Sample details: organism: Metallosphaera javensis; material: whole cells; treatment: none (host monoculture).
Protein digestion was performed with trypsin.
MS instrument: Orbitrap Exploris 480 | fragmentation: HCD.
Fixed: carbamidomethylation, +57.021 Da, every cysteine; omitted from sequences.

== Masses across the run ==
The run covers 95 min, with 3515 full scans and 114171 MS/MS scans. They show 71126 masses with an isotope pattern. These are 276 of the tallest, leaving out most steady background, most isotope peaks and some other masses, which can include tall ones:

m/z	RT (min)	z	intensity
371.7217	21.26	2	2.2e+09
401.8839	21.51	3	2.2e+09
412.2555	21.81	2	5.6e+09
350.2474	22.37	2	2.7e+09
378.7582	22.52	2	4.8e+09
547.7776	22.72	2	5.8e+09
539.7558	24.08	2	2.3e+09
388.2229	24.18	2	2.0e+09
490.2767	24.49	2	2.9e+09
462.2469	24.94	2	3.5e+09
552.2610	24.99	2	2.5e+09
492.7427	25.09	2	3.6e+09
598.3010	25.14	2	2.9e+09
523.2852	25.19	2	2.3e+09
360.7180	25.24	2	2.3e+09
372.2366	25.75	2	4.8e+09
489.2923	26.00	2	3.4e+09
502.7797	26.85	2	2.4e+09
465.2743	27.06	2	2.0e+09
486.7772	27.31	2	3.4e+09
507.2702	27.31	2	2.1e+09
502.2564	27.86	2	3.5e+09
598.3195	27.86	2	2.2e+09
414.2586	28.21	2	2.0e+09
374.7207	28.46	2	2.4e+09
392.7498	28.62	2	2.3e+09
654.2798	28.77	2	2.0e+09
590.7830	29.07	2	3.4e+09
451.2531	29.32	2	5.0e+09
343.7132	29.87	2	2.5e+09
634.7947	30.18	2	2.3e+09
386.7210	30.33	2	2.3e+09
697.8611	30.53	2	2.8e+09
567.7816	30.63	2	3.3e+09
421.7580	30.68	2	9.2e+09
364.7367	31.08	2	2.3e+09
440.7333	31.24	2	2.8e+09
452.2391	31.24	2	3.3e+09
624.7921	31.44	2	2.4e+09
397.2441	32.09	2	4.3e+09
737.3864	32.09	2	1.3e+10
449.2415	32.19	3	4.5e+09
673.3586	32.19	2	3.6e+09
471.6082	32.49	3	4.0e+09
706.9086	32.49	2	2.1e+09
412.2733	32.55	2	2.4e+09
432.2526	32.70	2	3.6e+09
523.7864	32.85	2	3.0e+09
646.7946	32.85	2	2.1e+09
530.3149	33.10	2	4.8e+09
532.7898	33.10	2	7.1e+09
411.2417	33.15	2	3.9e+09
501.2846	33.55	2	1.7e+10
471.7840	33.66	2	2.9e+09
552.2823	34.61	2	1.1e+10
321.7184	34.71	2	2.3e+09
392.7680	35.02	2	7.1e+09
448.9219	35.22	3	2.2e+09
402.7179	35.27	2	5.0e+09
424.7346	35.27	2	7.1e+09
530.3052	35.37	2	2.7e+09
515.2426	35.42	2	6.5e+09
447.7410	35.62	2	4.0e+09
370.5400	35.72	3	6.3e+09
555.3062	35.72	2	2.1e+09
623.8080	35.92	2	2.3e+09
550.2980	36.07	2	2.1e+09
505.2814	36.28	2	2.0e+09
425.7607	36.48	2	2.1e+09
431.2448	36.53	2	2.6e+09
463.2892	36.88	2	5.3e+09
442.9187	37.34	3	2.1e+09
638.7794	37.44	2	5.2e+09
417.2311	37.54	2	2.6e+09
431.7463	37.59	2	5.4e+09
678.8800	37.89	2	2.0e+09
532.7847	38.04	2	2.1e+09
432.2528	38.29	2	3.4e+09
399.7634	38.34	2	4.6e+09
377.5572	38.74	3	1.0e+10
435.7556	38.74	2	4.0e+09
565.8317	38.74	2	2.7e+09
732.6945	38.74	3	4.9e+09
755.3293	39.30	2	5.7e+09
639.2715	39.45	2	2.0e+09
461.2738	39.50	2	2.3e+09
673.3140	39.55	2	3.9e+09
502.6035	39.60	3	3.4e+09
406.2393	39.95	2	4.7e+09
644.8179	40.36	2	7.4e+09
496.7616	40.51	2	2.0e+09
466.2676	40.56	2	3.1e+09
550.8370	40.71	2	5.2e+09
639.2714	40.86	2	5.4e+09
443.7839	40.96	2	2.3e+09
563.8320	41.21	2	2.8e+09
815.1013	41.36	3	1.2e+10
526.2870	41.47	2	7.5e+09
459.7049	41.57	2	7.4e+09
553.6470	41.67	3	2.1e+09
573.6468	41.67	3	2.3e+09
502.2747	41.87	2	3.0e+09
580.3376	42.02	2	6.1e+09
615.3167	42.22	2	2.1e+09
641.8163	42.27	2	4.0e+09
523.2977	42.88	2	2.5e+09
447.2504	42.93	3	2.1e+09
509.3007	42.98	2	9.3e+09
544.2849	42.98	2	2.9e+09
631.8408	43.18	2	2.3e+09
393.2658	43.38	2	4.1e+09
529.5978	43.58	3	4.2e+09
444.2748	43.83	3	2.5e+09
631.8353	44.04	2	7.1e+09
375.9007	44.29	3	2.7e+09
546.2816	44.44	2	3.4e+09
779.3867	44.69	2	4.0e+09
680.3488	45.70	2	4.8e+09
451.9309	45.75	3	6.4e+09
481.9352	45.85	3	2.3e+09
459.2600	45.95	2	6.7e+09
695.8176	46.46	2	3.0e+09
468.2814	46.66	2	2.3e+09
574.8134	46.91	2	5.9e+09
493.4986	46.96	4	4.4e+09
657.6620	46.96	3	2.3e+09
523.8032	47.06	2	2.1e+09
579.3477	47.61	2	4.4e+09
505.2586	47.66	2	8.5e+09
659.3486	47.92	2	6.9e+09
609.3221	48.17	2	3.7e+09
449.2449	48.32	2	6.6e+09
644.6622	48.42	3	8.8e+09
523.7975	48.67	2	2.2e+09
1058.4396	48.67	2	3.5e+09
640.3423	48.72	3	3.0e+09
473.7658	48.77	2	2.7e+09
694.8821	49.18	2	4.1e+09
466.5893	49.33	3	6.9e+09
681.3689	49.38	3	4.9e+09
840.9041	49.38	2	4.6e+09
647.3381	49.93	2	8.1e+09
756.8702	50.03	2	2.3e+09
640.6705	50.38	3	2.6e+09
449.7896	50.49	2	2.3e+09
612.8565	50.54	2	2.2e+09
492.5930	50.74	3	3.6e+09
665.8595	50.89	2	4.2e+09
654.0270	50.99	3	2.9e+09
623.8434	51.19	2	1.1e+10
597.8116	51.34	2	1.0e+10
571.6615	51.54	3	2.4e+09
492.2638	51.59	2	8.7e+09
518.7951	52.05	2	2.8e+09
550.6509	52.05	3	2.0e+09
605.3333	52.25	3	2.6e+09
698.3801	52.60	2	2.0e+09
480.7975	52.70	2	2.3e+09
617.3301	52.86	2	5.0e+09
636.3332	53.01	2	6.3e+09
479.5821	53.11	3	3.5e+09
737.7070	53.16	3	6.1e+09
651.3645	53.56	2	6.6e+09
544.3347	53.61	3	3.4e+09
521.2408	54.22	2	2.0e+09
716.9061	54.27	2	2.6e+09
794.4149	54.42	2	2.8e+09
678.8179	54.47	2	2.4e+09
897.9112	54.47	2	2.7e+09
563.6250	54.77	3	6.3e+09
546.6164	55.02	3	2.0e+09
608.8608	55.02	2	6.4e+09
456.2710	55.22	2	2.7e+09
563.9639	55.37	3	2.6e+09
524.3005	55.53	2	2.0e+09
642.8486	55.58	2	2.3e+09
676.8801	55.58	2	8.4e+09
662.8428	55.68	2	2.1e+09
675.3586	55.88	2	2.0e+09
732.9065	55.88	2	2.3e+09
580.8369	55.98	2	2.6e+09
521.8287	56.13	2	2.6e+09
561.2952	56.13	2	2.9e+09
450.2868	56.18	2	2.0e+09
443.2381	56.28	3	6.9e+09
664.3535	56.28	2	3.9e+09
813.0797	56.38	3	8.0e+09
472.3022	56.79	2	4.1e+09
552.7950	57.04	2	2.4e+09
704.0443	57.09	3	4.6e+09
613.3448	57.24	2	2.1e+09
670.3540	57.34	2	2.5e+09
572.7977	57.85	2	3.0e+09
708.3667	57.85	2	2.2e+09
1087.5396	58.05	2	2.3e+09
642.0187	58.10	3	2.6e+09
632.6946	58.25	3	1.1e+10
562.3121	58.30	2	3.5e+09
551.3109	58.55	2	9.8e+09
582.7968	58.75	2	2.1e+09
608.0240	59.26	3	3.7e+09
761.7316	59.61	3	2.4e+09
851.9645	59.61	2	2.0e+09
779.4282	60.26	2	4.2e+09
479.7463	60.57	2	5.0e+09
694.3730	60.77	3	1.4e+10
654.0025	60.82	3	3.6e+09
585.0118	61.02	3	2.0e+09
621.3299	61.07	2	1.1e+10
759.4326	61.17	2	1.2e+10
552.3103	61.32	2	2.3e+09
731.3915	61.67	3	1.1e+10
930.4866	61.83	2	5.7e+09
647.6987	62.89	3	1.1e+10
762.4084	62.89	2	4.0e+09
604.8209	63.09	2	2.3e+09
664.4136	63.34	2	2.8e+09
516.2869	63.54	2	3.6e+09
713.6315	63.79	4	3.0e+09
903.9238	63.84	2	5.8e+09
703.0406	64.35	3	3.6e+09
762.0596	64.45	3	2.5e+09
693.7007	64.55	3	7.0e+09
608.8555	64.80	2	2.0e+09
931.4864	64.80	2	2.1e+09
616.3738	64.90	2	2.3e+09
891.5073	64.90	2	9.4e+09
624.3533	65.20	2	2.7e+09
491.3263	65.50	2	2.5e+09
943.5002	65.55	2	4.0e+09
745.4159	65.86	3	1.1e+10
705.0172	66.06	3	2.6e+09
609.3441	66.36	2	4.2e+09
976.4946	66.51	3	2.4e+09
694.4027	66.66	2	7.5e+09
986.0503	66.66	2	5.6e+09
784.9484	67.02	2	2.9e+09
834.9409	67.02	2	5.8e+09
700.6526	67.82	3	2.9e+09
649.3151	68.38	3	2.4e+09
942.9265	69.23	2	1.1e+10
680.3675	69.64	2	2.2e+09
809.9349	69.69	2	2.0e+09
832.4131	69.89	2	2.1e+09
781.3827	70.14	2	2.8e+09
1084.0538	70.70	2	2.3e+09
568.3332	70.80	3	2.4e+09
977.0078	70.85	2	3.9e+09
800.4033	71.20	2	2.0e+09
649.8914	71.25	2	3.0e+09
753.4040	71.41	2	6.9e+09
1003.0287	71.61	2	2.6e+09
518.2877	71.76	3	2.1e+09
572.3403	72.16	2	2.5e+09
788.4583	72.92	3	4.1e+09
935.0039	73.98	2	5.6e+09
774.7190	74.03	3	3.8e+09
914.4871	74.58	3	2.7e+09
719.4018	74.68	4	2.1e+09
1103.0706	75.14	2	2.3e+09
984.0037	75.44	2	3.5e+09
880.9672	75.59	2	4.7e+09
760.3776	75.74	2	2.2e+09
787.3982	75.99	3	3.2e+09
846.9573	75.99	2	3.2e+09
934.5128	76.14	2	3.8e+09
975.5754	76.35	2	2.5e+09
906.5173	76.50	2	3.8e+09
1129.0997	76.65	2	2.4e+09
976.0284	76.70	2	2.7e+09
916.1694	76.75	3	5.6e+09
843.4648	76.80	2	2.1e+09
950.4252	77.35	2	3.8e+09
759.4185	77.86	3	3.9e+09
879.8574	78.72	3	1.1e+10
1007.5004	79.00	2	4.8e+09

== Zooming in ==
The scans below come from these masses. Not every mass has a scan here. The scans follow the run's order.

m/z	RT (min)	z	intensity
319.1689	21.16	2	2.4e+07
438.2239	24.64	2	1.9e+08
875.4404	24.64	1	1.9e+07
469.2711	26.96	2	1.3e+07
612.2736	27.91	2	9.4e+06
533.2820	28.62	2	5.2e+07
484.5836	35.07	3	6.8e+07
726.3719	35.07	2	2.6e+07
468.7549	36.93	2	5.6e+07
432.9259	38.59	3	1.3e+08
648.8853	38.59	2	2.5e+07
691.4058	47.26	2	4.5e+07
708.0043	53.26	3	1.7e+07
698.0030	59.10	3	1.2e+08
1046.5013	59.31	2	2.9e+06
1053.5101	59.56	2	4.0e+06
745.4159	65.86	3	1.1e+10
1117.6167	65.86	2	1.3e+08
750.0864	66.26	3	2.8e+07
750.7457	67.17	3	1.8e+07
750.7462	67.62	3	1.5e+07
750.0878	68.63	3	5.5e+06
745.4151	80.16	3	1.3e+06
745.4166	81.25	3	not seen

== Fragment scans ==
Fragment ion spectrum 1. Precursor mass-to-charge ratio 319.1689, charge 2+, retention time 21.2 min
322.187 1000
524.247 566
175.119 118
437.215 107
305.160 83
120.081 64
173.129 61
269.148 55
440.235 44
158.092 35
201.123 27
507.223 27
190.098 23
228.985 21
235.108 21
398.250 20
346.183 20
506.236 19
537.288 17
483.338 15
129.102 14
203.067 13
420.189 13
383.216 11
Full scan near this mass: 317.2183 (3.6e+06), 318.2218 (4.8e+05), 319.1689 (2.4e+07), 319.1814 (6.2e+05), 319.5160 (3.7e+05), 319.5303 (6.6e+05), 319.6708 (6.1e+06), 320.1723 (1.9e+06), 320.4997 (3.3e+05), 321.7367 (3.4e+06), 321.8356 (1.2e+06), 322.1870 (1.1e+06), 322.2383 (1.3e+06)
Marked peaks: none made
Candidate peptides: no reliable match

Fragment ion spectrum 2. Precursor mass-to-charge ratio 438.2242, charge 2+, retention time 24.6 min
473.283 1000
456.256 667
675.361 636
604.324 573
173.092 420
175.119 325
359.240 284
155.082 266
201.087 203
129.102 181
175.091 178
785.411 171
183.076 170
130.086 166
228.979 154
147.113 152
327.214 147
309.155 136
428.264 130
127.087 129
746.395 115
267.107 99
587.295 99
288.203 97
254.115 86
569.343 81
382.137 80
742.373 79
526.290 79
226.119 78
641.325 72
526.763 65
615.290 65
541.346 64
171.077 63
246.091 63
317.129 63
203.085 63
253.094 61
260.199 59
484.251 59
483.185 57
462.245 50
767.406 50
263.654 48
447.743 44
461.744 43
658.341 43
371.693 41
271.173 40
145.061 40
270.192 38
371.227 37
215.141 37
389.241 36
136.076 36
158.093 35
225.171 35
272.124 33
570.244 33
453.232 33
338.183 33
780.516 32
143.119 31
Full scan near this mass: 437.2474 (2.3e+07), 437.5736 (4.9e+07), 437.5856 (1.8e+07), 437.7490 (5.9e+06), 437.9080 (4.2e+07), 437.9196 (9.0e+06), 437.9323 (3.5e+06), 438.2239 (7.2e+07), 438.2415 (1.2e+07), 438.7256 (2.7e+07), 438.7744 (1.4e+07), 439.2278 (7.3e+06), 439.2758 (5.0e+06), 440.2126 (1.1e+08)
Marked peaks: 175.119 [y1]; 288.203 [y2]; 359.240 [y3]; 473.283 [y4]; 604.324 [y5]; 675.361 [y6]; 338.183 [y6 2+]; 746.395 [y7]; 201.087 [b2]; 272.124 [b3]; 158.093 [y1-NH3]; 271.173 [y2-NH3]; 456.256 [y4-NH3]; 587.295 [y5-NH3]; 183.076 [b2-H2O]; 254.115 [b3-H2O]; 173.092 [a2]; 175.091 [int. AM-CO]; 203.085 [int. AM]; 246.091 [int. MN]; 317.129 [int. AMN]
Candidate peptides:
  EAAMNALR [secure]
Further peaks fit a co-eluting peptide: RLGELTDHELK, charge 3, m/z 437.57; its peaks: 147.113 [y1]; 260.199 [y2]; 270.192 [b2]; 327.214 [b3]; 389.241 [y3]; 569.343 [b5]; 641.325 [y5]; 742.373 [y6]; 785.411 [b7]

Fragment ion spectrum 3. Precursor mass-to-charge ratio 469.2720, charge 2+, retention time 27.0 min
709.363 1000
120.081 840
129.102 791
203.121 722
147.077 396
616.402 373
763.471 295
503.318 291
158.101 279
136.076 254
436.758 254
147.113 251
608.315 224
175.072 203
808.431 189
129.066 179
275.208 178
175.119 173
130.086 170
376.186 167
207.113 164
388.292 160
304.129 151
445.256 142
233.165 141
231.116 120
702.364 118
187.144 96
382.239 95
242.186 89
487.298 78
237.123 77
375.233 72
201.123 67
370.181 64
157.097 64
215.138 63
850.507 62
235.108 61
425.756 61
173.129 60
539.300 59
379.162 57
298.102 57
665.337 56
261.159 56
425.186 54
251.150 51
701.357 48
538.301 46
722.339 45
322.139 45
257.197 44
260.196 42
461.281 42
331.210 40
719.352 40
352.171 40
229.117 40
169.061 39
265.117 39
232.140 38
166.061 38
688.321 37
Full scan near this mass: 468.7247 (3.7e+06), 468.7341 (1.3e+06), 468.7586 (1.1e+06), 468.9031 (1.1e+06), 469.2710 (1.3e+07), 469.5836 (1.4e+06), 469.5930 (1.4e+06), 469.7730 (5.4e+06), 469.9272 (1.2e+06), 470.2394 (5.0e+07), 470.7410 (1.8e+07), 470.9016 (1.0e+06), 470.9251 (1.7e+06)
Marked peaks: 147.113 [y1]; 275.208 [y2]; 388.292 [y3]; 503.318 [y4]; 616.402 [y5]; 763.471 [y6]; 382.239 [y6 2+]; 850.507 [y7]; 425.756 [y7 2+]; 175.072 [b2]; 322.139 [b3]; 129.102 [y1-H2O]; 130.086 [y1-NH3]; 257.197 [y2-H2O]; 304.129 [b3-H2O]; 147.077 [a2]; 376.186 [int. FID]; 120.081 [immonium F]
Candidate peptides:
  SSFIDLKK [secure]
Further peaks fit a co-eluting peptide: MVTYNVGR, charge 2, m/z 470.24; its peaks: 175.119 [y1]; 231.116 [b2]; 232.140 [y2]; 331.210 [y3]; 608.315 [y5]; 709.363 [y6]; 808.431 [y7]

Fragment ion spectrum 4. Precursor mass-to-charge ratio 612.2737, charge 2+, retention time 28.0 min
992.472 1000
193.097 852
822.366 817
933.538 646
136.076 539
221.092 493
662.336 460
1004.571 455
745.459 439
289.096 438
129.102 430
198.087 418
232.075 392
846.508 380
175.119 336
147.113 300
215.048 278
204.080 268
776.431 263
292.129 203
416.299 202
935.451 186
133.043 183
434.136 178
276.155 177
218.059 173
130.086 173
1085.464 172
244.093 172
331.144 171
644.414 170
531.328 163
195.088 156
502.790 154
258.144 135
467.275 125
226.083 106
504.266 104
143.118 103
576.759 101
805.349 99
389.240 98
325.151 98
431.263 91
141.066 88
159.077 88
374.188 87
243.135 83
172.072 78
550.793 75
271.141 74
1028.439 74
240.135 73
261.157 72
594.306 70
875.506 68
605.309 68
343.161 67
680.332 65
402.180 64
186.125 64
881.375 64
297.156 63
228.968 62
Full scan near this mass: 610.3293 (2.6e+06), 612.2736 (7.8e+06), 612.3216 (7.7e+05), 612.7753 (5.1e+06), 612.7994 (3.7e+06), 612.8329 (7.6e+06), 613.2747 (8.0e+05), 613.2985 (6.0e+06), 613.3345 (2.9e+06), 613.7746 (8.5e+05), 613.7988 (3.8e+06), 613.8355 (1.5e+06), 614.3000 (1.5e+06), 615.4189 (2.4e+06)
Marked peaks: 147.113 [y1]; 276.155 [y2]; 389.240 [y3]; 504.266 [y4]; 605.309 [y5]; 662.336 [y6]; 822.366 [y7]; 935.451 [y8]; 992.472 [y9]; 576.759 [y10 2+]; 232.075 [b2]; 289.096 [b3]; 402.180 [b4]; 129.102 [y1-H2O]; 130.086 [y1-NH3]; 258.144 [y2-H2O]; 204.080 [a2]; 374.188 [a4]; 331.144 [int. CGL]; 434.136 [int. CGTD]; 133.043 [immonium C(cam)]
Candidate peptides:
  ACGLCGTDIEK [secure]

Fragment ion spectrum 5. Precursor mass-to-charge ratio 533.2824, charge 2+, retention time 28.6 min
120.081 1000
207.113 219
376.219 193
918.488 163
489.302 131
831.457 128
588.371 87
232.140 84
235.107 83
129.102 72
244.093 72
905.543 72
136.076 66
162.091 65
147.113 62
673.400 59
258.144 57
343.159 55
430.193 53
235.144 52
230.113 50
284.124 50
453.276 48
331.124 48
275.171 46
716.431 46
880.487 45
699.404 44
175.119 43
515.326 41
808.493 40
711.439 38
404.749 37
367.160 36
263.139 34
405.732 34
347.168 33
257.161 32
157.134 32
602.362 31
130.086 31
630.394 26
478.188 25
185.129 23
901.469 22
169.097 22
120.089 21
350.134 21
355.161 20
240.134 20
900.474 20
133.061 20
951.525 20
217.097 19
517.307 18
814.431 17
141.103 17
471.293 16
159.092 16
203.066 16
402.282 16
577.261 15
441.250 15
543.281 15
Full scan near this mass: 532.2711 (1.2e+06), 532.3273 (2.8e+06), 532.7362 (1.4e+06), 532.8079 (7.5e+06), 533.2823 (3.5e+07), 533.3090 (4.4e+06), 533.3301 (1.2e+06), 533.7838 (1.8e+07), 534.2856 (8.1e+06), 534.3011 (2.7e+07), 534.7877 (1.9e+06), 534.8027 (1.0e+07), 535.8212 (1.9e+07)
Marked peaks: 147.113 [y1]; 275.171 [y2]; 376.219 [y3]; 489.302 [y4]; 588.371 [y5]; 716.431 [y6]; 831.457 [y7]; 918.488 [y8]; 235.107 [b2]; 350.134 [b3]; 478.188 [b4]; 577.261 [b5]; 129.102 [y1-H2O]; 130.086 [y1-NH3]; 257.161 [y2-H2O]; 258.144 [y2-NH3]; 471.293 [y4-H2O]; 699.404 [y6-NH3]; 814.431 [y7-NH3]; 900.474 [y8-H2O]; 901.469 [y8-NH3]; 217.097 [b2-H2O]; 207.113 [a2]; 203.066 [int. SD]; 230.113 [int. TQ]; 244.093 [int. DQ]; 331.124 [int. SDQ]; 343.159 [int. DQV]; 430.193 [int. SDQV]; 120.081 [immonium F]
Candidate peptides:
  FSDQVITQK [secure]
Further peaks fit a co-eluting peptide: LASYLDKVR, charge 2, m/z 532.81; its peaks: 175.119 [y1]; 185.129 [b2]; 402.282 [y3]; 517.307 [y4]; 630.394 [y5]; 880.487 [y7]; 951.525 [y8]

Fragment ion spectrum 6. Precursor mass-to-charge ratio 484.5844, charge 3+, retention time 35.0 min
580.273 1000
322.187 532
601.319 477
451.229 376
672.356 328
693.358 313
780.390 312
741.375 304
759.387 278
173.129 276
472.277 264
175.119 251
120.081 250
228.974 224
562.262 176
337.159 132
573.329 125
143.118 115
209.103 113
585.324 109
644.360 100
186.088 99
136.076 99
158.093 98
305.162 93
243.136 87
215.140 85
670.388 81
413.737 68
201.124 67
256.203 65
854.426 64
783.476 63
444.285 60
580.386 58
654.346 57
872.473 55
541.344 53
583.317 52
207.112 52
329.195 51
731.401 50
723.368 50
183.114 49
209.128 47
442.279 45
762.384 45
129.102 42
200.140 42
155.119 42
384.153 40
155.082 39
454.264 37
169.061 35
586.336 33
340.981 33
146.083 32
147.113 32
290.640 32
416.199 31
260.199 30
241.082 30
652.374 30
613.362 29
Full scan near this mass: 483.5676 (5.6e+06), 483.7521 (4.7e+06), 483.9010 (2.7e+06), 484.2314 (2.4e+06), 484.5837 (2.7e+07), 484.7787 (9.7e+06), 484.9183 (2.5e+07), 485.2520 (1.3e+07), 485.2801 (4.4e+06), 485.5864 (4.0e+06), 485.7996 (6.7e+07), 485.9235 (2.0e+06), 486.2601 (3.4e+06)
Marked peaks: 175.119 [y1]; 322.187 [y2]; 451.229 [y3]; 580.273 [y4]; 290.640 [y4 2+]; 693.358 [y5]; 780.390 [y6]; 256.203 [b2]; 472.277 [b4]; 601.319 [b5]; 672.356 [b6]; 759.387 [b7]; 872.473 [b8]; 158.093 [y1-NH3]; 305.162 [y2-NH3]; 562.262 [y4-H2O]; 762.384 [y6-H2O]; 454.264 [b4-H2O]; 654.346 [b6-H2O]; 741.375 [b7-H2O]; 444.285 [a4]; 573.329 [a5]; 644.360 [a6]; 173.129 [int. LS-CO]; 183.114 [int. LS-H2O]; 201.124 [int. LS]; 215.140 [int. LE-CO]; 243.136 [int. LE]; 120.081 [immonium F]
Candidate peptides:
  K[+14.0157]LSEEASLEEFR [probable]

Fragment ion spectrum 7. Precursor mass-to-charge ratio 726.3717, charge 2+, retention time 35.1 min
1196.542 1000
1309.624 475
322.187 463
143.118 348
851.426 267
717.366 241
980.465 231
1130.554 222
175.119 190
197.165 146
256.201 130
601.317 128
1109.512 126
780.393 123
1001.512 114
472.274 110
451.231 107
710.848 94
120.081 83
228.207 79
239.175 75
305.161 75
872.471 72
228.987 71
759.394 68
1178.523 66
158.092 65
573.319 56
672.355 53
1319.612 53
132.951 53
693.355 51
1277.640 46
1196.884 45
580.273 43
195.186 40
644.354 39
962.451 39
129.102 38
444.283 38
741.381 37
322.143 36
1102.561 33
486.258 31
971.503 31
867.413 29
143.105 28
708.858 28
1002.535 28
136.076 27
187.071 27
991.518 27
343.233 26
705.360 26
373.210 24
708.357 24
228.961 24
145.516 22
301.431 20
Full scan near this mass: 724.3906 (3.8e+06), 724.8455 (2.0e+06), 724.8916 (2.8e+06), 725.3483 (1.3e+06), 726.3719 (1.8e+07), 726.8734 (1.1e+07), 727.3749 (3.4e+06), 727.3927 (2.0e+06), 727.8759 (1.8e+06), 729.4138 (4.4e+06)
The same neutral mass as scan 6, in a different charge state and at about the same time. Shared peaks include scan 6's b7, b8, y1, y2, y3, y4, y5 and y6.
Marked peaks: 175.119 [y1]; 322.187 [y2]; 451.231 [y3]; 580.273 [y4]; 693.355 [y5]; 780.393 [y6]; 851.426 [y7]; 980.465 [y8]; 1109.512 [y9]; 1196.542 [y10]; 1309.624 [y11]; 256.201 [b2]; 343.233 [b3]; 472.274 [b4]; 601.317 [b5]; 672.355 [b6]; 759.394 [b7]; 872.471 [b8]; 1001.512 [b9]; 1130.554 [b10]; 158.092 [y1-NH3]; 305.161 [y2-NH3]; 962.451 [y8-H2O]; 1178.523 [y10-H2O]; 239.175 [b2-NH3]; 741.381 [b7-H2O]; 228.207 [a2]; 444.283 [a4]; 573.319 [a5]; 1102.561 [a10]; 717.366 [precursor-H2O 2+]; 120.081 [immonium F]
Candidate peptides:
  K[+14.0157]LSEEASLEEFR [probable]

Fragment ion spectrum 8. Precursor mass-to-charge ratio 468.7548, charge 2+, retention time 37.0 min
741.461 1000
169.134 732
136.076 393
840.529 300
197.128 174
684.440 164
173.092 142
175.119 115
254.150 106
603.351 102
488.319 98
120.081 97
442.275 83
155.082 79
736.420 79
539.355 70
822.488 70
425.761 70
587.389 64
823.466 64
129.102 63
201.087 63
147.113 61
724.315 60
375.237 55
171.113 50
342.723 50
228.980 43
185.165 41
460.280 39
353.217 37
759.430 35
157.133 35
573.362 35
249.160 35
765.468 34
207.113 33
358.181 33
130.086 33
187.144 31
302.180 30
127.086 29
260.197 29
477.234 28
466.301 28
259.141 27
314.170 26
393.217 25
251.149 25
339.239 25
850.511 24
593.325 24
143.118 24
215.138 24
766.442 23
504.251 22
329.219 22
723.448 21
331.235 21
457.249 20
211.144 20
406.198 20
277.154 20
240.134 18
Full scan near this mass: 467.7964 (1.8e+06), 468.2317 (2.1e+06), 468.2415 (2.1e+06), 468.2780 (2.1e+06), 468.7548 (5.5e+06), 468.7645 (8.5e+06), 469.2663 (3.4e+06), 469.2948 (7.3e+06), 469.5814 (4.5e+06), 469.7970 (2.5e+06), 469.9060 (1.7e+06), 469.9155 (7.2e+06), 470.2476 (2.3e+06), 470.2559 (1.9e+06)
Marked peaks: 147.113 [y1]; 260.197 [y2]; 331.235 [y3]; 460.280 [y4]; 573.362 [y5]; 736.420 [y6]; 201.087 [b2]; 477.234 [b4]; 129.102 [y1-H2O]; 130.086 [y1-NH3]; 173.092 [a2]; 136.076 [immonium Y]
Candidate peptides:
  AEYLEALK [secure]

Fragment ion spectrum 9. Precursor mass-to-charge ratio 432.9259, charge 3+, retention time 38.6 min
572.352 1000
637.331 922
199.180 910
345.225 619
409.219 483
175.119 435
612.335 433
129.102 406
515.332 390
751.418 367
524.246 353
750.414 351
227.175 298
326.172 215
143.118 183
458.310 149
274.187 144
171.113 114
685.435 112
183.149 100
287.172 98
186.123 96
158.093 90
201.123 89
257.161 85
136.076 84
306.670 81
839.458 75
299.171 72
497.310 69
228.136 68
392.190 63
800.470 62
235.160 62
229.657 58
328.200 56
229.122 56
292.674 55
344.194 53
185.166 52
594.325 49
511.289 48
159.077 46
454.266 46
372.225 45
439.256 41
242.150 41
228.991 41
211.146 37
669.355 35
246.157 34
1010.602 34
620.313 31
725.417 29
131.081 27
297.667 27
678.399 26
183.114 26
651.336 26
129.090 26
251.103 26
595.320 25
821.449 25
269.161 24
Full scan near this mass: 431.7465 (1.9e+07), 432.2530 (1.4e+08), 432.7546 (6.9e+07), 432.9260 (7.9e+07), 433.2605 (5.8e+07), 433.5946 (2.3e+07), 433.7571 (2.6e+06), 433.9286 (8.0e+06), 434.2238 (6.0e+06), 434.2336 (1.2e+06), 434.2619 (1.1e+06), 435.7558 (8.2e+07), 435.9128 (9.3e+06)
Marked peaks: 175.119 [y1]; 274.187 [y2]; 345.225 [y3]; 458.310 [y4]; 229.657 [y4 2+]; 515.332 [y5]; 572.352 [y6]; 685.435 [y7]; 800.470 [y8]; 1010.602 [y10]; 159.077 [b2]; 287.172 [b3]; 497.310 [b5]; 612.335 [b6]; 306.670 [b6 2+]; 725.417 [b7]; 839.458 [b9]; 158.093 [y1-NH3]; 257.161 [y2-NH3]; 328.200 [y3-NH3]; 269.161 [b3-H2O]; 594.325 [b6-H2O]; 595.320 [b6-NH3]; 297.667 [b6-H2O 2+]; 821.449 [b9-H2O]; 131.081 [a2]; 143.118 [int. LG-CO]; 171.113 [int. LG]; 183.149 [int. PI-CO]; 186.123 [int. GK]; 211.146 [int. PI]; 228.136 [int. LGG]; 242.150 [int. GLA]; 299.171 [int. GGLA]; 326.172 [int. PID]; 439.256 [int. PIDL]; 454.266 [int. KPID]
Candidate peptides:
  TGKPIDLGGLAVR [secure]

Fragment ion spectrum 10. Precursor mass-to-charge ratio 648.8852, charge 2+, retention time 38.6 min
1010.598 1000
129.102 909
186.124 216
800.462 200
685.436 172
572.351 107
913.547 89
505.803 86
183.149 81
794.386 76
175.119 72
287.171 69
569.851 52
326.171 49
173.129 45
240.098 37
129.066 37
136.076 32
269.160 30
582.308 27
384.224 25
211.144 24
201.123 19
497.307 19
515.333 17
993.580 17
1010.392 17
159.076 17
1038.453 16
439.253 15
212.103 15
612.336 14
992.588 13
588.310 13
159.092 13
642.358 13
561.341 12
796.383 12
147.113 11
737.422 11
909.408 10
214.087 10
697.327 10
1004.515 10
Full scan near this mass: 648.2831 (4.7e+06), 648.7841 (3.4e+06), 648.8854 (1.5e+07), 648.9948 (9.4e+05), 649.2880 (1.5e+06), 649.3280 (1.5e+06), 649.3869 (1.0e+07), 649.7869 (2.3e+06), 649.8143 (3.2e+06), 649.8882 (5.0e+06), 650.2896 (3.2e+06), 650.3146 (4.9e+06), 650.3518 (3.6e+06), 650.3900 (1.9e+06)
Same neutral mass as scan 9, in a different charge state and at about the same time. Shared peaks include that scan's b5, b6, y1, y5, y6, y7, y8 and y10.
Marked peaks: 175.119 [y1]; 515.333 [y5]; 572.351 [y6]; 685.436 [y7]; 800.462 [y8]; 913.547 [y9]; 1010.598 [y10]; 505.803 [y10 2+]; 569.851 [y11 2+]; 159.076 [b2]; 287.171 [b3]; 384.224 [b4]; 497.307 [b5]; 612.336 [b6]; 992.588 [y10-H2O]; 993.580 [y10-NH3]; 561.341 [y11-NH3 2+]; 269.160 [b3-H2O]; 183.149 [int. PI-CO]; 186.124 [int. GK]; 211.144 [int. PI]; 326.171 [int. PID]; 439.253 [int. PIDL]
Candidate peptides:
  TGKPIDLGGLAVR [secure]

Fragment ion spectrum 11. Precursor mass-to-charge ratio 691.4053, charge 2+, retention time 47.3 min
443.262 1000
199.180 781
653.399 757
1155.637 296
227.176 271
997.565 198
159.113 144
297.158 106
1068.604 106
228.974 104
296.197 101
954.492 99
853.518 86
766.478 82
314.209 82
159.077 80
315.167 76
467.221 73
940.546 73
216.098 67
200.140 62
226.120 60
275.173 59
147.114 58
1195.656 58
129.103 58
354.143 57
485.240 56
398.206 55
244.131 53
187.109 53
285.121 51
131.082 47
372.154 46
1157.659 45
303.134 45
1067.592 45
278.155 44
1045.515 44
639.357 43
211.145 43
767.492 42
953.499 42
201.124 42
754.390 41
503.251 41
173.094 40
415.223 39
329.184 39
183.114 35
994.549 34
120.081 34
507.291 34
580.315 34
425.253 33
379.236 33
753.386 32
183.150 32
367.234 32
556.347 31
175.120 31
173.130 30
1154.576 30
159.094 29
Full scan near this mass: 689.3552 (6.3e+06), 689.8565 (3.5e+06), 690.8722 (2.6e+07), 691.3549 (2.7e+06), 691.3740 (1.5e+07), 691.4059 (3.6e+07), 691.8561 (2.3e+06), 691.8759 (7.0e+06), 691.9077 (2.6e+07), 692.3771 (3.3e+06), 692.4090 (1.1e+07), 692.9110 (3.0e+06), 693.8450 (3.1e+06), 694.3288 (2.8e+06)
Marked peaks: 147.114 [y1]; 275.173 [y3]; 443.262 [y5]; 556.347 [y6]; 653.399 [y7]; 766.478 [y8]; 853.518 [y9]; 940.546 [y10]; 997.565 [y11]; 1068.604 [y12]; 1155.637 [y13]; 227.176 [b2]; 314.209 [b3]; 129.103 [y1-H2O]; 200.140 [y2-H2O]; 201.124 [y2-NH3]; 329.184 [y4-NH3]; 296.197 [b3-H2O]; 367.234 [b4-H2O]; 199.180 [a2]; 131.082 [int. SA-CO]; 159.077 [int. SA]; 183.150 [int. IP-CO]; 211.145 [int. IP]; 216.098 [int. SAG]; 226.120 [int. PAG]; 297.158 [int. PAGA]; 379.236 [int. PIPA]; 507.291 [int. PIPAGA]
Candidate peptides:
  LISAGSSIPIPAGAK [secure]

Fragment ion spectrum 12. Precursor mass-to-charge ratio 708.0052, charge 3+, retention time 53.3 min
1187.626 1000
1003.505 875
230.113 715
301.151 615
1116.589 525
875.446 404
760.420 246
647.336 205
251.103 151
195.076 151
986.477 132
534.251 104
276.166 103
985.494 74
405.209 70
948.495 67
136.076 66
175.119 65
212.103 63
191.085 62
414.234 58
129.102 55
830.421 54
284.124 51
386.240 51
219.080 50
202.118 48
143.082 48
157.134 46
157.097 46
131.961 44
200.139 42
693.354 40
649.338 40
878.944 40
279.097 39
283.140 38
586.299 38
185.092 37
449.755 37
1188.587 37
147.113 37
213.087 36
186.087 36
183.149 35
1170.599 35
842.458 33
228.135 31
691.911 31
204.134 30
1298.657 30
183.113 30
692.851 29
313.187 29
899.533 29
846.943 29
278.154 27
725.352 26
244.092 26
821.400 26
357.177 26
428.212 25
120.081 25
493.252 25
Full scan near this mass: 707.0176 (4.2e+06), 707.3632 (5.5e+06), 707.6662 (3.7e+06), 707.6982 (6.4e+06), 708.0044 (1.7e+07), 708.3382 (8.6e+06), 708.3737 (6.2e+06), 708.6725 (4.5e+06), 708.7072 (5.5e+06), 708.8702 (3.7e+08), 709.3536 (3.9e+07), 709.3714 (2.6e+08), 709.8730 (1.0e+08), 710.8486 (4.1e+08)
Marked peaks: 147.113 [y1]; 204.134 [y2]; 449.755 [y7 2+]; 725.352 [y12 2+]; 830.421 [y14 2+]; 878.944 [y15 2+]; 586.299 [y15 3+]; 279.097 [b2]; 129.102 [y1-H2O]; 693.354 [y12-CH4SO 2+]; 846.943 [y15-CH4SO 2+]; 251.103 [a2]; 120.081 [immonium F]; 136.076 [immonium Y]
Candidate peptides:
  DYSPPITSTM[+15.9949]DYK[+14.0157]FEIGK [outside chance]
  DYSPPITSTM[+15.9949]DYKFE[+14.0157]IGK [outside chance]

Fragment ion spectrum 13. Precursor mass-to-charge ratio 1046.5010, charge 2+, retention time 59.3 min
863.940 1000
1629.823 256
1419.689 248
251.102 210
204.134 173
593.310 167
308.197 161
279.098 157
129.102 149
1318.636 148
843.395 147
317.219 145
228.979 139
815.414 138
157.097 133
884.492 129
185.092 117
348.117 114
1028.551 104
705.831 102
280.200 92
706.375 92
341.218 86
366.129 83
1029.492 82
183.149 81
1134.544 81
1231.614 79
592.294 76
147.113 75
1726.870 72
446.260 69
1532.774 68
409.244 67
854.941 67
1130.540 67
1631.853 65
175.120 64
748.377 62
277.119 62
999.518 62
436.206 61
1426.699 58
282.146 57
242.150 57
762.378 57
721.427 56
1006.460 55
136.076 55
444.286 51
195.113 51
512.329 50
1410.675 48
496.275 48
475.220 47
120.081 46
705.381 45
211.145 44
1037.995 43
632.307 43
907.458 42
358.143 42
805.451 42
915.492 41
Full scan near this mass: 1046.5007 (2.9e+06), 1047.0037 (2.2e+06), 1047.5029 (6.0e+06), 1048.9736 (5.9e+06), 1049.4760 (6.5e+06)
Marked peaks: 147.113 [y1]; 204.134 [y2]; 317.219 [y3]; 446.260 [y4]; 721.427 [y6]; 884.492 [y7]; 999.518 [y8]; 1231.614 [y10]; 1318.636 [y11]; 1419.689 [y12]; 1532.774 [y13]; 1629.823 [y14]; 815.414 [y14 2+]; 1726.870 [y15]; 863.940 [y15 2+]; 907.458 [y16 2+]; 279.098 [b2]; 366.129 [b3]; 129.102 [y1-H2O]; 854.941 [y15-H2O 2+]; 348.117 [b3-H2O]; 843.395 [b8-H2O]; 251.102 [a2]; 1037.995 [precursor-NH3 2+]; 157.097 [int. SP-CO]; 183.149 [int. PI-CO]; 185.092 [int. SP]; 195.113 [int. PP]; 211.145 [int. PI]; 277.119 [int. FE]; 282.146 [int. SPP]; 308.197 [int. PPI]; 409.244 [int. PPIT]; 496.275 [int. PPITS]; 120.081 [immonium F]; 136.076 [immonium Y]
Candidate peptides:
  DYSPPITSTMDYKFEIGK [secure]

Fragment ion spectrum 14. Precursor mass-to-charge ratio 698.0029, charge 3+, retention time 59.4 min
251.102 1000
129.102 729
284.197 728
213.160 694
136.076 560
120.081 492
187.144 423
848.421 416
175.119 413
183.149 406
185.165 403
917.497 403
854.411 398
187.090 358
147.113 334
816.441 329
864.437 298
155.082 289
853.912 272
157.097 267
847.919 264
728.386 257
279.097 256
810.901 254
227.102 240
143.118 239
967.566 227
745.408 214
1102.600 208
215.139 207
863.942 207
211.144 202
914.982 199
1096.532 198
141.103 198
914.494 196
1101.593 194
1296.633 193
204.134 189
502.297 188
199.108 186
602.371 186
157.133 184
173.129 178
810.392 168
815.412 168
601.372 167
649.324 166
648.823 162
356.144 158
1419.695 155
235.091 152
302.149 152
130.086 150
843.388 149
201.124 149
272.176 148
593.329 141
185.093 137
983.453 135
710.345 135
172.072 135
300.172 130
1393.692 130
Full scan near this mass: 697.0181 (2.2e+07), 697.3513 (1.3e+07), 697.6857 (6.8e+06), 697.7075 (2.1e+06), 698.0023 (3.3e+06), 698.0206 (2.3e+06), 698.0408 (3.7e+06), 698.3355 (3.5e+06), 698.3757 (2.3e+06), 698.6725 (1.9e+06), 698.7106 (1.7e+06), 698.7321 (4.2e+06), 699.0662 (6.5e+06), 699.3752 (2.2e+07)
The same neutral mass as scan 13, in a different charge state and at about the same time. Shared peaks include scan 13's b2, y1, y2, y12, y14 2+ and y15 2+.
Marked peaks: 147.113 [y1]; 204.134 [y2]; 593.329 [y5]; 1419.695 [y12]; 710.345 [y12 2+]; 815.412 [y14 2+]; 863.942 [y15 2+]; 279.097 [b2]; 129.102 [y1-H2O]; 130.086 [y1-NH3]; 843.388 [b8-H2O]; 251.102 [a2]; 120.081 [immonium F]; 136.076 [immonium Y]; 864.437 [y15 2+ 13C]
Candidate peptides:
  DYSPPITSTMDYKFEIGK [probable]

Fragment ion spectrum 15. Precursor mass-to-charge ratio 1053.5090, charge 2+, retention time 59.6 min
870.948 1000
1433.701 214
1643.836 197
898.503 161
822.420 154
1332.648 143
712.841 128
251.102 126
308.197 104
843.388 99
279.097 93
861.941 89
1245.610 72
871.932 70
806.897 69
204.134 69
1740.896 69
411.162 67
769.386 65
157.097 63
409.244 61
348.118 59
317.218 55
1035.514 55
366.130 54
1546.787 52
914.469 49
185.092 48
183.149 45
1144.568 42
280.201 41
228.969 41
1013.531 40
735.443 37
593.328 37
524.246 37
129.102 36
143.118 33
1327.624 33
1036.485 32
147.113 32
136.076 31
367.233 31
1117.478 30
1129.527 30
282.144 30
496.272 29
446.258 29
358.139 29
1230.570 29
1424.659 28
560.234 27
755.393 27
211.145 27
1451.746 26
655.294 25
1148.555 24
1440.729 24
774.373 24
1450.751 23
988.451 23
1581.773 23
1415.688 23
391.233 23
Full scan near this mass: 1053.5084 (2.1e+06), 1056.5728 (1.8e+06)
Relative to scan 13, this peptide measures about 14.02 Da heavier. The peaks in common include that scan's b2, b3, y1, y2, y3 and y4. Shifted by that mass: that scan's y6 to 735.443, y7 to 898.503, y8 to 1013.531, y10 to 1245.610, y11 to 1332.648.
Marked peaks: 147.113 [y1]; 204.134 [y2]; 317.218 [y3]; 446.258 [y4]; 593.328 [y5]; 735.443 [y6]; 898.503 [y7]; 1013.531 [y8]; 1144.568 [y9]; 1245.610 [y10]; 1332.648 [y11]; 1433.701 [y12]; 1546.787 [y13]; 1643.836 [y14]; 822.420 [y14 2+]; 1740.896 [y15]; 870.948 [y15 2+]; 914.469 [y16 2+]; 279.097 [b2]; 366.130 [b3]; 560.234 [b5]; 774.373 [b7]; 129.102 [y1-H2O]; 1415.688 [y12-H2O]; 861.941 [y15-H2O 2+]; 348.118 [b3-H2O]; 843.388 [b8-H2O]; 251.102 [a2]; 157.097 [int. SP-CO]; 183.149 [int. PI-CO]; 185.092 [int. SP]; 211.145 [int. PI]; 282.144 [int. SPP]; 308.197 [int. PPI]; 409.244 [int. PPIT]; 136.076 [immonium Y]
Candidate peptides:
  DYSPPITSTMDYK[+14.0157]FEIGK [probable]

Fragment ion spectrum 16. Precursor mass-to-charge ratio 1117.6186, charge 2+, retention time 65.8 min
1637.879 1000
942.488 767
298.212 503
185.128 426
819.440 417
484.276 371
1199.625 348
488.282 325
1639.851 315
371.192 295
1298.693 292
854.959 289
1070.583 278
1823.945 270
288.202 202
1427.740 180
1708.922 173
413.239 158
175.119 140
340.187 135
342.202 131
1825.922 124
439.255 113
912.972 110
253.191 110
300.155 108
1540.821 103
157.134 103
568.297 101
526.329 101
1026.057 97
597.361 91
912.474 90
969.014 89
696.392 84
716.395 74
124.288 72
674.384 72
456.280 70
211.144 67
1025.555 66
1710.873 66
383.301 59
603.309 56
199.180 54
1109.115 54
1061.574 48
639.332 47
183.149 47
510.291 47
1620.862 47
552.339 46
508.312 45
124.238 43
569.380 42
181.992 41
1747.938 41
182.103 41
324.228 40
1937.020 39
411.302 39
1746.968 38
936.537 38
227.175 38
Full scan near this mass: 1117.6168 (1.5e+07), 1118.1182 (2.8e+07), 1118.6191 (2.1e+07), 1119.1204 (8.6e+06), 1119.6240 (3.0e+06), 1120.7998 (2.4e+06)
Marked peaks: 175.119 [y1]; 288.202 [y2]; 488.282 [y4]; 603.309 [y5]; 716.395 [y6]; 942.488 [y8]; 1070.583 [y9]; 1199.625 [y10]; 1298.693 [y11]; 1427.740 [y12]; 1540.821 [y13]; 1637.879 [y14]; 819.440 [y14 2+]; 1708.922 [y15]; 854.959 [y15 2+]; 1823.945 [y16]; 912.474 [y16 2+]; 1937.020 [y17]; 969.014 [y17 2+]; 1025.555 [y18 2+]; 185.128 [b2]; 298.212 [b3]; 526.329 [b5]; 597.361 [b6]; 936.537 [b9]; 508.312 [b5-H2O]; 157.134 [a2]; 183.149 [int. PL-CO]; 199.180 [int. LI-CO]; 211.144 [int. PL]; 227.175 [int. LI]; 300.155 [int. IDA]; 340.187 [int. PLE]; 342.202 [int. LID]; 413.239 [int. ALID]; 439.255 [int. PLEV]; 568.297 [int. PLEVE]; 696.392 [int. PLEVEK]; 912.972 [y16 2+ 13C]; 1026.057 [y18 2+ 13C]
Candidate peptides:
  IALIDAPLEVEKPELDAEIR [secure]

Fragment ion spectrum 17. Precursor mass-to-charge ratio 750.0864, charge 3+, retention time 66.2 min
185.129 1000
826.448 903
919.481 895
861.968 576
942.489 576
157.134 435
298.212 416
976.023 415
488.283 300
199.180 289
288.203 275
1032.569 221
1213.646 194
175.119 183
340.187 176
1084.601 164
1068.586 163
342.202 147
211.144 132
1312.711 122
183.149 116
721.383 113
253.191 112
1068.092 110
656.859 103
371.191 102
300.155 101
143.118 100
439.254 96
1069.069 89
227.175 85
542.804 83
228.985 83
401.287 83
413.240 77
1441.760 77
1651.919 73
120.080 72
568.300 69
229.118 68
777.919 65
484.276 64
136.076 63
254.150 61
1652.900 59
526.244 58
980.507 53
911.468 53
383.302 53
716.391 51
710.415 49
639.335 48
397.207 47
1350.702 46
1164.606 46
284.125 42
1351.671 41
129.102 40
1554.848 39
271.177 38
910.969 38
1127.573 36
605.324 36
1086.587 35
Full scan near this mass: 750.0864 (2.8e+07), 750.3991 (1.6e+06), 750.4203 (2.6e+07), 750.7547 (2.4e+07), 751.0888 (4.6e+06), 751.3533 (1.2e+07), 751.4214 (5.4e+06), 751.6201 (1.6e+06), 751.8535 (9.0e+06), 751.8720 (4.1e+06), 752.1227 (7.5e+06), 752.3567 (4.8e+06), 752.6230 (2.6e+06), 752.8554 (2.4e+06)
Relative to scan 16, the neutral mass is about 14.01 Da heavier. Recurring here: scan 16's b2, b3, y1, y2, y4, y6 and y8. Moved by the same mass: scan 16's y9 to 1084.601, y10 to 1213.646, y11 to 1312.711, y12 to 1441.760, y13 to 1554.848.
Marked peaks: 175.119 [y1]; 288.203 [y2]; 488.283 [y4]; 716.391 [y6]; 942.489 [y8]; 1084.601 [y9]; 542.804 [y9 2+]; 1213.646 [y10]; 1312.711 [y11]; 656.859 [y11 2+]; 1441.760 [y12]; 721.383 [y12 2+]; 1554.848 [y13]; 777.919 [y13 2+]; 826.448 [y14 2+]; 861.968 [y15 2+]; 919.481 [y16 2+]; 976.023 [y17 2+]; 1032.569 [y18 2+]; 1068.092 [y19 2+]; 185.129 [b2]; 298.212 [b3]; 271.177 [y2-NH3]; 910.969 [y16-NH3 2+]; 157.134 [a2]; 183.149 [int. PL-CO]; 199.180 [int. LI-CO]; 211.144 [int. PL]; 227.175 [int. LI]; 229.118 [int. ID]; 284.125 [int. DAP]; 300.155 [int. IDA]; 340.187 [int. PLE]; 342.202 [int. LID]; 397.207 [int. IDAP]; 413.240 [int. ALID]; 439.254 [int. PLEV]; 568.300 [int. PLEVE]; 911.468 [y16-NH3 2+ 13C]; 1068.586 [y19 2+ 13C]
Candidate peptides:
  IALIDAPLEVEK[+14.0157]PELDAEIR [probable]

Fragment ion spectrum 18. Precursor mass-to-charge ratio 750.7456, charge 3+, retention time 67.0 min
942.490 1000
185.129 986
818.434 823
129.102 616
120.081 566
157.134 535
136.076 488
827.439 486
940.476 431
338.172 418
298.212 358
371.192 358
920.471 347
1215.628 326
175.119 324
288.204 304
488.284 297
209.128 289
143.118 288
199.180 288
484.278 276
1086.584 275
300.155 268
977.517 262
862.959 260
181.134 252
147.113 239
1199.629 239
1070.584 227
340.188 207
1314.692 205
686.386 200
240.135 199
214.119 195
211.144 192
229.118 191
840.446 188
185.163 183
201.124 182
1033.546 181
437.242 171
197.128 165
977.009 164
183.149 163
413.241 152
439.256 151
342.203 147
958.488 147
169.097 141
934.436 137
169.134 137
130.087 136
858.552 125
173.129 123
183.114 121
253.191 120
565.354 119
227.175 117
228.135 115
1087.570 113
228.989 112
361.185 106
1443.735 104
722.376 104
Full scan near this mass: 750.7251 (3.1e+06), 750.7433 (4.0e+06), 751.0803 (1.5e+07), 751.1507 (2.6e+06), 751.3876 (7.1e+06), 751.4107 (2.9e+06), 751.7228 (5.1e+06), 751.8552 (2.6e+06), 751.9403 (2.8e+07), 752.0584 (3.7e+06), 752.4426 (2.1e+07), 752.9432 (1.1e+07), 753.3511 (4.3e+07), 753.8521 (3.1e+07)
Marked peaks: none made
Candidate peptides: unknown

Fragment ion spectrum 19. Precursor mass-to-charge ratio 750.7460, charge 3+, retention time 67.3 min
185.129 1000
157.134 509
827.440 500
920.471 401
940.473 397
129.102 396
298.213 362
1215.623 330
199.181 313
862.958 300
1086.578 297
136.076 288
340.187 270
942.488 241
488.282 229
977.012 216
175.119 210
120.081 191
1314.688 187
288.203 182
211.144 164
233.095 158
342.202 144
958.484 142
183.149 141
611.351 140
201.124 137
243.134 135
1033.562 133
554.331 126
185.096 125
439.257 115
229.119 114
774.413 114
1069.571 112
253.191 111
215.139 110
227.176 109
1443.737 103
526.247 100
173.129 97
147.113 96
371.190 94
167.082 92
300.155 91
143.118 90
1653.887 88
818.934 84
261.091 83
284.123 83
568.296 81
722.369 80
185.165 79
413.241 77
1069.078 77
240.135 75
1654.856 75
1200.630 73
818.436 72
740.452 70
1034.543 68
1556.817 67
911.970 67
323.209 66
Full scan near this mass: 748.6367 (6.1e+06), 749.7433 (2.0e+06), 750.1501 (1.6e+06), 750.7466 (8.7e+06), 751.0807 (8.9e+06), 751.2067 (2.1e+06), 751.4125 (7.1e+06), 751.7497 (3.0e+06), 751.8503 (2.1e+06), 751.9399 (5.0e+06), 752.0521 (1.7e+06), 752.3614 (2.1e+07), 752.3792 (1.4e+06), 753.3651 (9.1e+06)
Compared with scan 16, this peptide measures about 15.99 Da heavier. Shared peaks include that scan's b2, b3, y1, y2 and y4. Moved by the same mass: that scan's y8 to 958.484, y9 to 1086.578, y10 to 1215.623, y11 to 1314.688, y12 to 1443.737.
Marked peaks: 175.119 [y1]; 288.203 [y2]; 488.282 [y4]; 958.484 [y8]; 1086.578 [y9]; 1215.623 [y10]; 1314.688 [y11]; 1443.737 [y12]; 722.369 [y12 2+]; 1556.817 [y13]; 827.440 [y14 2+]; 862.958 [y15 2+]; 920.471 [y16 2+]; 977.012 [y17 2+]; 1033.562 [y18 2+]; 1069.078 [y19 2+]; 185.129 [b2]; 298.213 [b3]; 940.473 [y8-H2O]; 818.436 [y14-H2O 2+]; 157.134 [a2]; 183.149 [int. PL-CO]; 199.181 [int. LI-CO]; 201.124 [int. ID-CO]; 211.144 [int. PL]; 215.139 [int. LE-CO]; 227.176 [int. LI]; 229.119 [int. ID]; 243.134 [int. LE]; 284.123 [int. DAP]; 300.155 [int. IDA]; 340.187 [int. PLE]; 342.202 [int. LID]; 371.190 [int. EKP[+15.9949]]; 413.241 [int. ALID]; 439.257 [int. PLEV]; 568.296 [int. PLEVE]; 818.934 [y14-H2O 2+ 13C]; 1069.571 [y19 2+ 13C]
Candidate peptides:
  IALIDAPLEVEKP[+15.9949]ELDAEIR [favoured]

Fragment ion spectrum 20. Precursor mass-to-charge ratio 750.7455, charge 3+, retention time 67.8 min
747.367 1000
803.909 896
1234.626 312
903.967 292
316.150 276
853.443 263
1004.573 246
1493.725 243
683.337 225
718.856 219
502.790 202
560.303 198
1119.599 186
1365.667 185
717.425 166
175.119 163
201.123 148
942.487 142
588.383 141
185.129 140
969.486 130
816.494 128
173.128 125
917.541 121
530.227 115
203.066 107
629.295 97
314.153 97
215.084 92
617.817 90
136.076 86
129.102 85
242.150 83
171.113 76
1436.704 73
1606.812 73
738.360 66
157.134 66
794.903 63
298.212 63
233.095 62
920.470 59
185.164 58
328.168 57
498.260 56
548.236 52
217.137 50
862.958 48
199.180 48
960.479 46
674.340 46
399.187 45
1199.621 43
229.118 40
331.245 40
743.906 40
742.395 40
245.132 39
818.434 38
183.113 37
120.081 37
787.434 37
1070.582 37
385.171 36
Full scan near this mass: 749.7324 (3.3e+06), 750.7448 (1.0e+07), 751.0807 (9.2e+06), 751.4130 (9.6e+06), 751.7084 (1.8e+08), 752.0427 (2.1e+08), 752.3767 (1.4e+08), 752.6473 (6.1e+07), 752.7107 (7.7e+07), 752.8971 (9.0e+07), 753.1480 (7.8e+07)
Marked peaks: 175.119 [y1]; 942.487 [y8]; 1070.582 [y9]; 1199.621 [y10]; 862.958 [y15 2+]; 920.470 [y16 2+]; 185.129 [b2]; 298.212 [b3]; 818.434 [y14-H2O 2+]; 157.134 [a2]
Candidate peptides:
  IALIDAP[+15.9949]LEVEKPELDAEIR [outside chance]

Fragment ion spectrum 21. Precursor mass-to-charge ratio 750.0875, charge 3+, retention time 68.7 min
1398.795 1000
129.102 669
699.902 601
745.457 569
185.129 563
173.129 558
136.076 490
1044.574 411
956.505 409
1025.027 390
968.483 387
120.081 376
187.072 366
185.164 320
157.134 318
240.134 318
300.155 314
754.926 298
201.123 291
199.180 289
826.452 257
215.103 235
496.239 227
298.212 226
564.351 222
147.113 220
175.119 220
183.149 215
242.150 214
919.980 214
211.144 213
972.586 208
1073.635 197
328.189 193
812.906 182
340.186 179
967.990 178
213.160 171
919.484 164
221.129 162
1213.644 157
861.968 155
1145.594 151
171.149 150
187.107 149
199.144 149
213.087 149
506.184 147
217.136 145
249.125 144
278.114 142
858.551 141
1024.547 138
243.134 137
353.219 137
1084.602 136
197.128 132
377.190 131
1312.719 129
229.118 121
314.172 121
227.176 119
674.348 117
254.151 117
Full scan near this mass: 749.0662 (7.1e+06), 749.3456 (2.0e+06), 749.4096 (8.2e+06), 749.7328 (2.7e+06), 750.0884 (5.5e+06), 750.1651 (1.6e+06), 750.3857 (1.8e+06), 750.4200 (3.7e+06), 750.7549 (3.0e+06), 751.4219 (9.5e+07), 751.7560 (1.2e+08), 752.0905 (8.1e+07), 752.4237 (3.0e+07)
Marked peaks: 175.119 [y1]; 956.505 [y8]; 1084.602 [y9]; 1213.644 [y10]; 1312.719 [y11]; 826.452 [y14 2+]; 861.968 [y15 2+]; 919.484 [y16 2+]; 185.129 [b2]; 298.212 [b3]; 157.134 [a2]; 919.980 [y16 2+ 13C]
Candidate peptides:
  IALIDAPLEVEKPELD[+14.0157]AEIR [uncertain]
  IALIDAPLEVEKPELDAE[+14.0157]IR [outside chance]
  IALIDAPLEVEKPE[+14.0157]LDAEIR [outside chance]

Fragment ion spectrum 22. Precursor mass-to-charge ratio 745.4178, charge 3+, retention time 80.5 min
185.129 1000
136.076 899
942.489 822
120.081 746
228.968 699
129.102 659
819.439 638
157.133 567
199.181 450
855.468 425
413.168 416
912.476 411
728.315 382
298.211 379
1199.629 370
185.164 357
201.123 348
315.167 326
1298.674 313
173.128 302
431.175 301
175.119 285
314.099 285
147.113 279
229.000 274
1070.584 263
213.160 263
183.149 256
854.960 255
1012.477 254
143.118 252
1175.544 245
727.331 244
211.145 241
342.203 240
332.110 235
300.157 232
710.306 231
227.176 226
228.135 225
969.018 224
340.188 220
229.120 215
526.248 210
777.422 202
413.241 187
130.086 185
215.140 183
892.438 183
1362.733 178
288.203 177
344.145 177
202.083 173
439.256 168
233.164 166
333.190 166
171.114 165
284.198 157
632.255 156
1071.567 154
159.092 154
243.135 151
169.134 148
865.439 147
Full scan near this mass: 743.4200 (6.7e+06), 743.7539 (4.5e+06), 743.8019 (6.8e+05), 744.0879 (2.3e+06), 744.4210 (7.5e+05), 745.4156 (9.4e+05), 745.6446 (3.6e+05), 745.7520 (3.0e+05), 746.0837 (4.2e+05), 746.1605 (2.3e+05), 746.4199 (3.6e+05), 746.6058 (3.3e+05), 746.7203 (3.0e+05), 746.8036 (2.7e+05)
The same neutral mass as scan 16, in a different charge state, but 15 min later. The peaks in common include that scan's y2, y8, y9, y10, y14 2+, y15 2+, y16 2+ and y17 2+.
Marked peaks: 175.119 [y1]; 288.203 [y2]; 942.489 [y8]; 1070.584 [y9]; 1199.629 [y10]; 819.439 [y14 2+]; 854.960 [y15 2+]; 912.476 [y16 2+]; 969.018 [y17 2+]; 185.129 [b2]; 298.211 [b3]; 157.133 [a2]; 300.157 [int. IDA]; 340.188 [int. PLE]; 342.203 [int. LID]; 413.241 [int. ALID]; 439.256 [int. PLEV]; 526.248 [int. PELDA]; 855.468 [y15 2+ 13C]
Candidate peptides:
  IALIDAPLEVEKPELDAEIR [probable]

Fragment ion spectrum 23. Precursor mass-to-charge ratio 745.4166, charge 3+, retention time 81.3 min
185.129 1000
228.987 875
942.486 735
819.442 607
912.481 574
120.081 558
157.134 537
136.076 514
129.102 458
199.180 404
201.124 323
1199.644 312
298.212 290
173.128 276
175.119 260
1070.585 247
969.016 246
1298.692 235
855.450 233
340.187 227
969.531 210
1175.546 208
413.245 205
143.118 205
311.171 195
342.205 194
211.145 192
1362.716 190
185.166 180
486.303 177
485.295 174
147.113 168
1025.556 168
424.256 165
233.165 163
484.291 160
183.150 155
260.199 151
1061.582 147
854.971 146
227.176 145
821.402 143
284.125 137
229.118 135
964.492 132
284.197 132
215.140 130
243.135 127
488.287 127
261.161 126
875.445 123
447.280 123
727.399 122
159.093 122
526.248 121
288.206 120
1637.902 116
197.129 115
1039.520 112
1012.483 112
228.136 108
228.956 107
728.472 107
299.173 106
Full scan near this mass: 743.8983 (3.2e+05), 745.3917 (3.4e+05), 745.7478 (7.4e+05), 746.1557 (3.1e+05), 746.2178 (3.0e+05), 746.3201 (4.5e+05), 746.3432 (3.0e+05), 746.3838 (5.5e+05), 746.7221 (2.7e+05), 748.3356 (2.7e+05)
The same precursor as scan 22. The peaks in common include that scan's y2, y8, y9, y10, y14 2+, y15 2+, y16 2+ and y17 2+.
Marked peaks: 175.119 [y1]; 288.206 [y2]; 488.287 [y4]; 942.486 [y8]; 1070.585 [y9]; 1199.644 [y10]; 1298.692 [y11]; 1637.902 [y14]; 819.442 [y14 2+]; 854.971 [y15 2+]; 912.481 [y16 2+]; 969.016 [y17 2+]; 1025.556 [y18 2+]; 185.129 [b2]; 298.212 [b3]; 157.134 [a2]; 284.125 [int. DAP]; 340.187 [int. PLE]; 342.205 [int. LID]; 526.248 [int. PELDA]
Candidate peptides:
  IALIDAPLEVEKPELDAEIR [secure]

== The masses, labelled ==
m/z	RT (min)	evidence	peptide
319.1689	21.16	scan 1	unknown
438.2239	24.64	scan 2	EAAMNALR
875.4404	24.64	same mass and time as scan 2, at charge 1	EAAMNALR
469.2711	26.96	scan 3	SSFIDLKK
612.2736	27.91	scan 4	ACGLCGTDIEK
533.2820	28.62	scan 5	FSDQVITQK
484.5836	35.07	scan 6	K[+14.0157]LSEEASLEEFR
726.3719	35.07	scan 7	K[+14.0157]LSEEASLEEFR
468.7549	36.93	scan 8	AEYLEALK
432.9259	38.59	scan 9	TGKPIDLGGLAVR
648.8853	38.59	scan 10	TGKPIDLGGLAVR
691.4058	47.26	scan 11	LISAGSSIPIPAGAK
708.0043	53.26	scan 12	DYSPPITSTM[+15.9949]DYK[+14.0157]FEIGK (only a guess)
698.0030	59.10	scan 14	DYSPPITSTMDYKFEIGK
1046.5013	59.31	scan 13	DYSPPITSTMDYKFEIGK
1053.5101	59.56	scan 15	DYSPPITSTMDYK[+14.0157]FEIGK
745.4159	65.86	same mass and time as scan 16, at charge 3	IALIDAPLEVEKPELDAEIR
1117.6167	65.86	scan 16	IALIDAPLEVEKPELDAEIR
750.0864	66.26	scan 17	IALIDAPLEVEK[+14.0157]PELDAEIR
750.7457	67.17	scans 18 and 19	IALIDAPLEVEKP[+15.9949]ELDAEIR (uncertain)
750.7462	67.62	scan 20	IALIDAP[+15.9949]LEVEKPELDAEIR (only a guess)
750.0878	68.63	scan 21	IALIDAPLEVEKPELD[+14.0157]AEIR (site uncertain)
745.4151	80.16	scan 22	IALIDAPLEVEKPELDAEIR
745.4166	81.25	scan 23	IALIDAPLEVEKPELDAEIR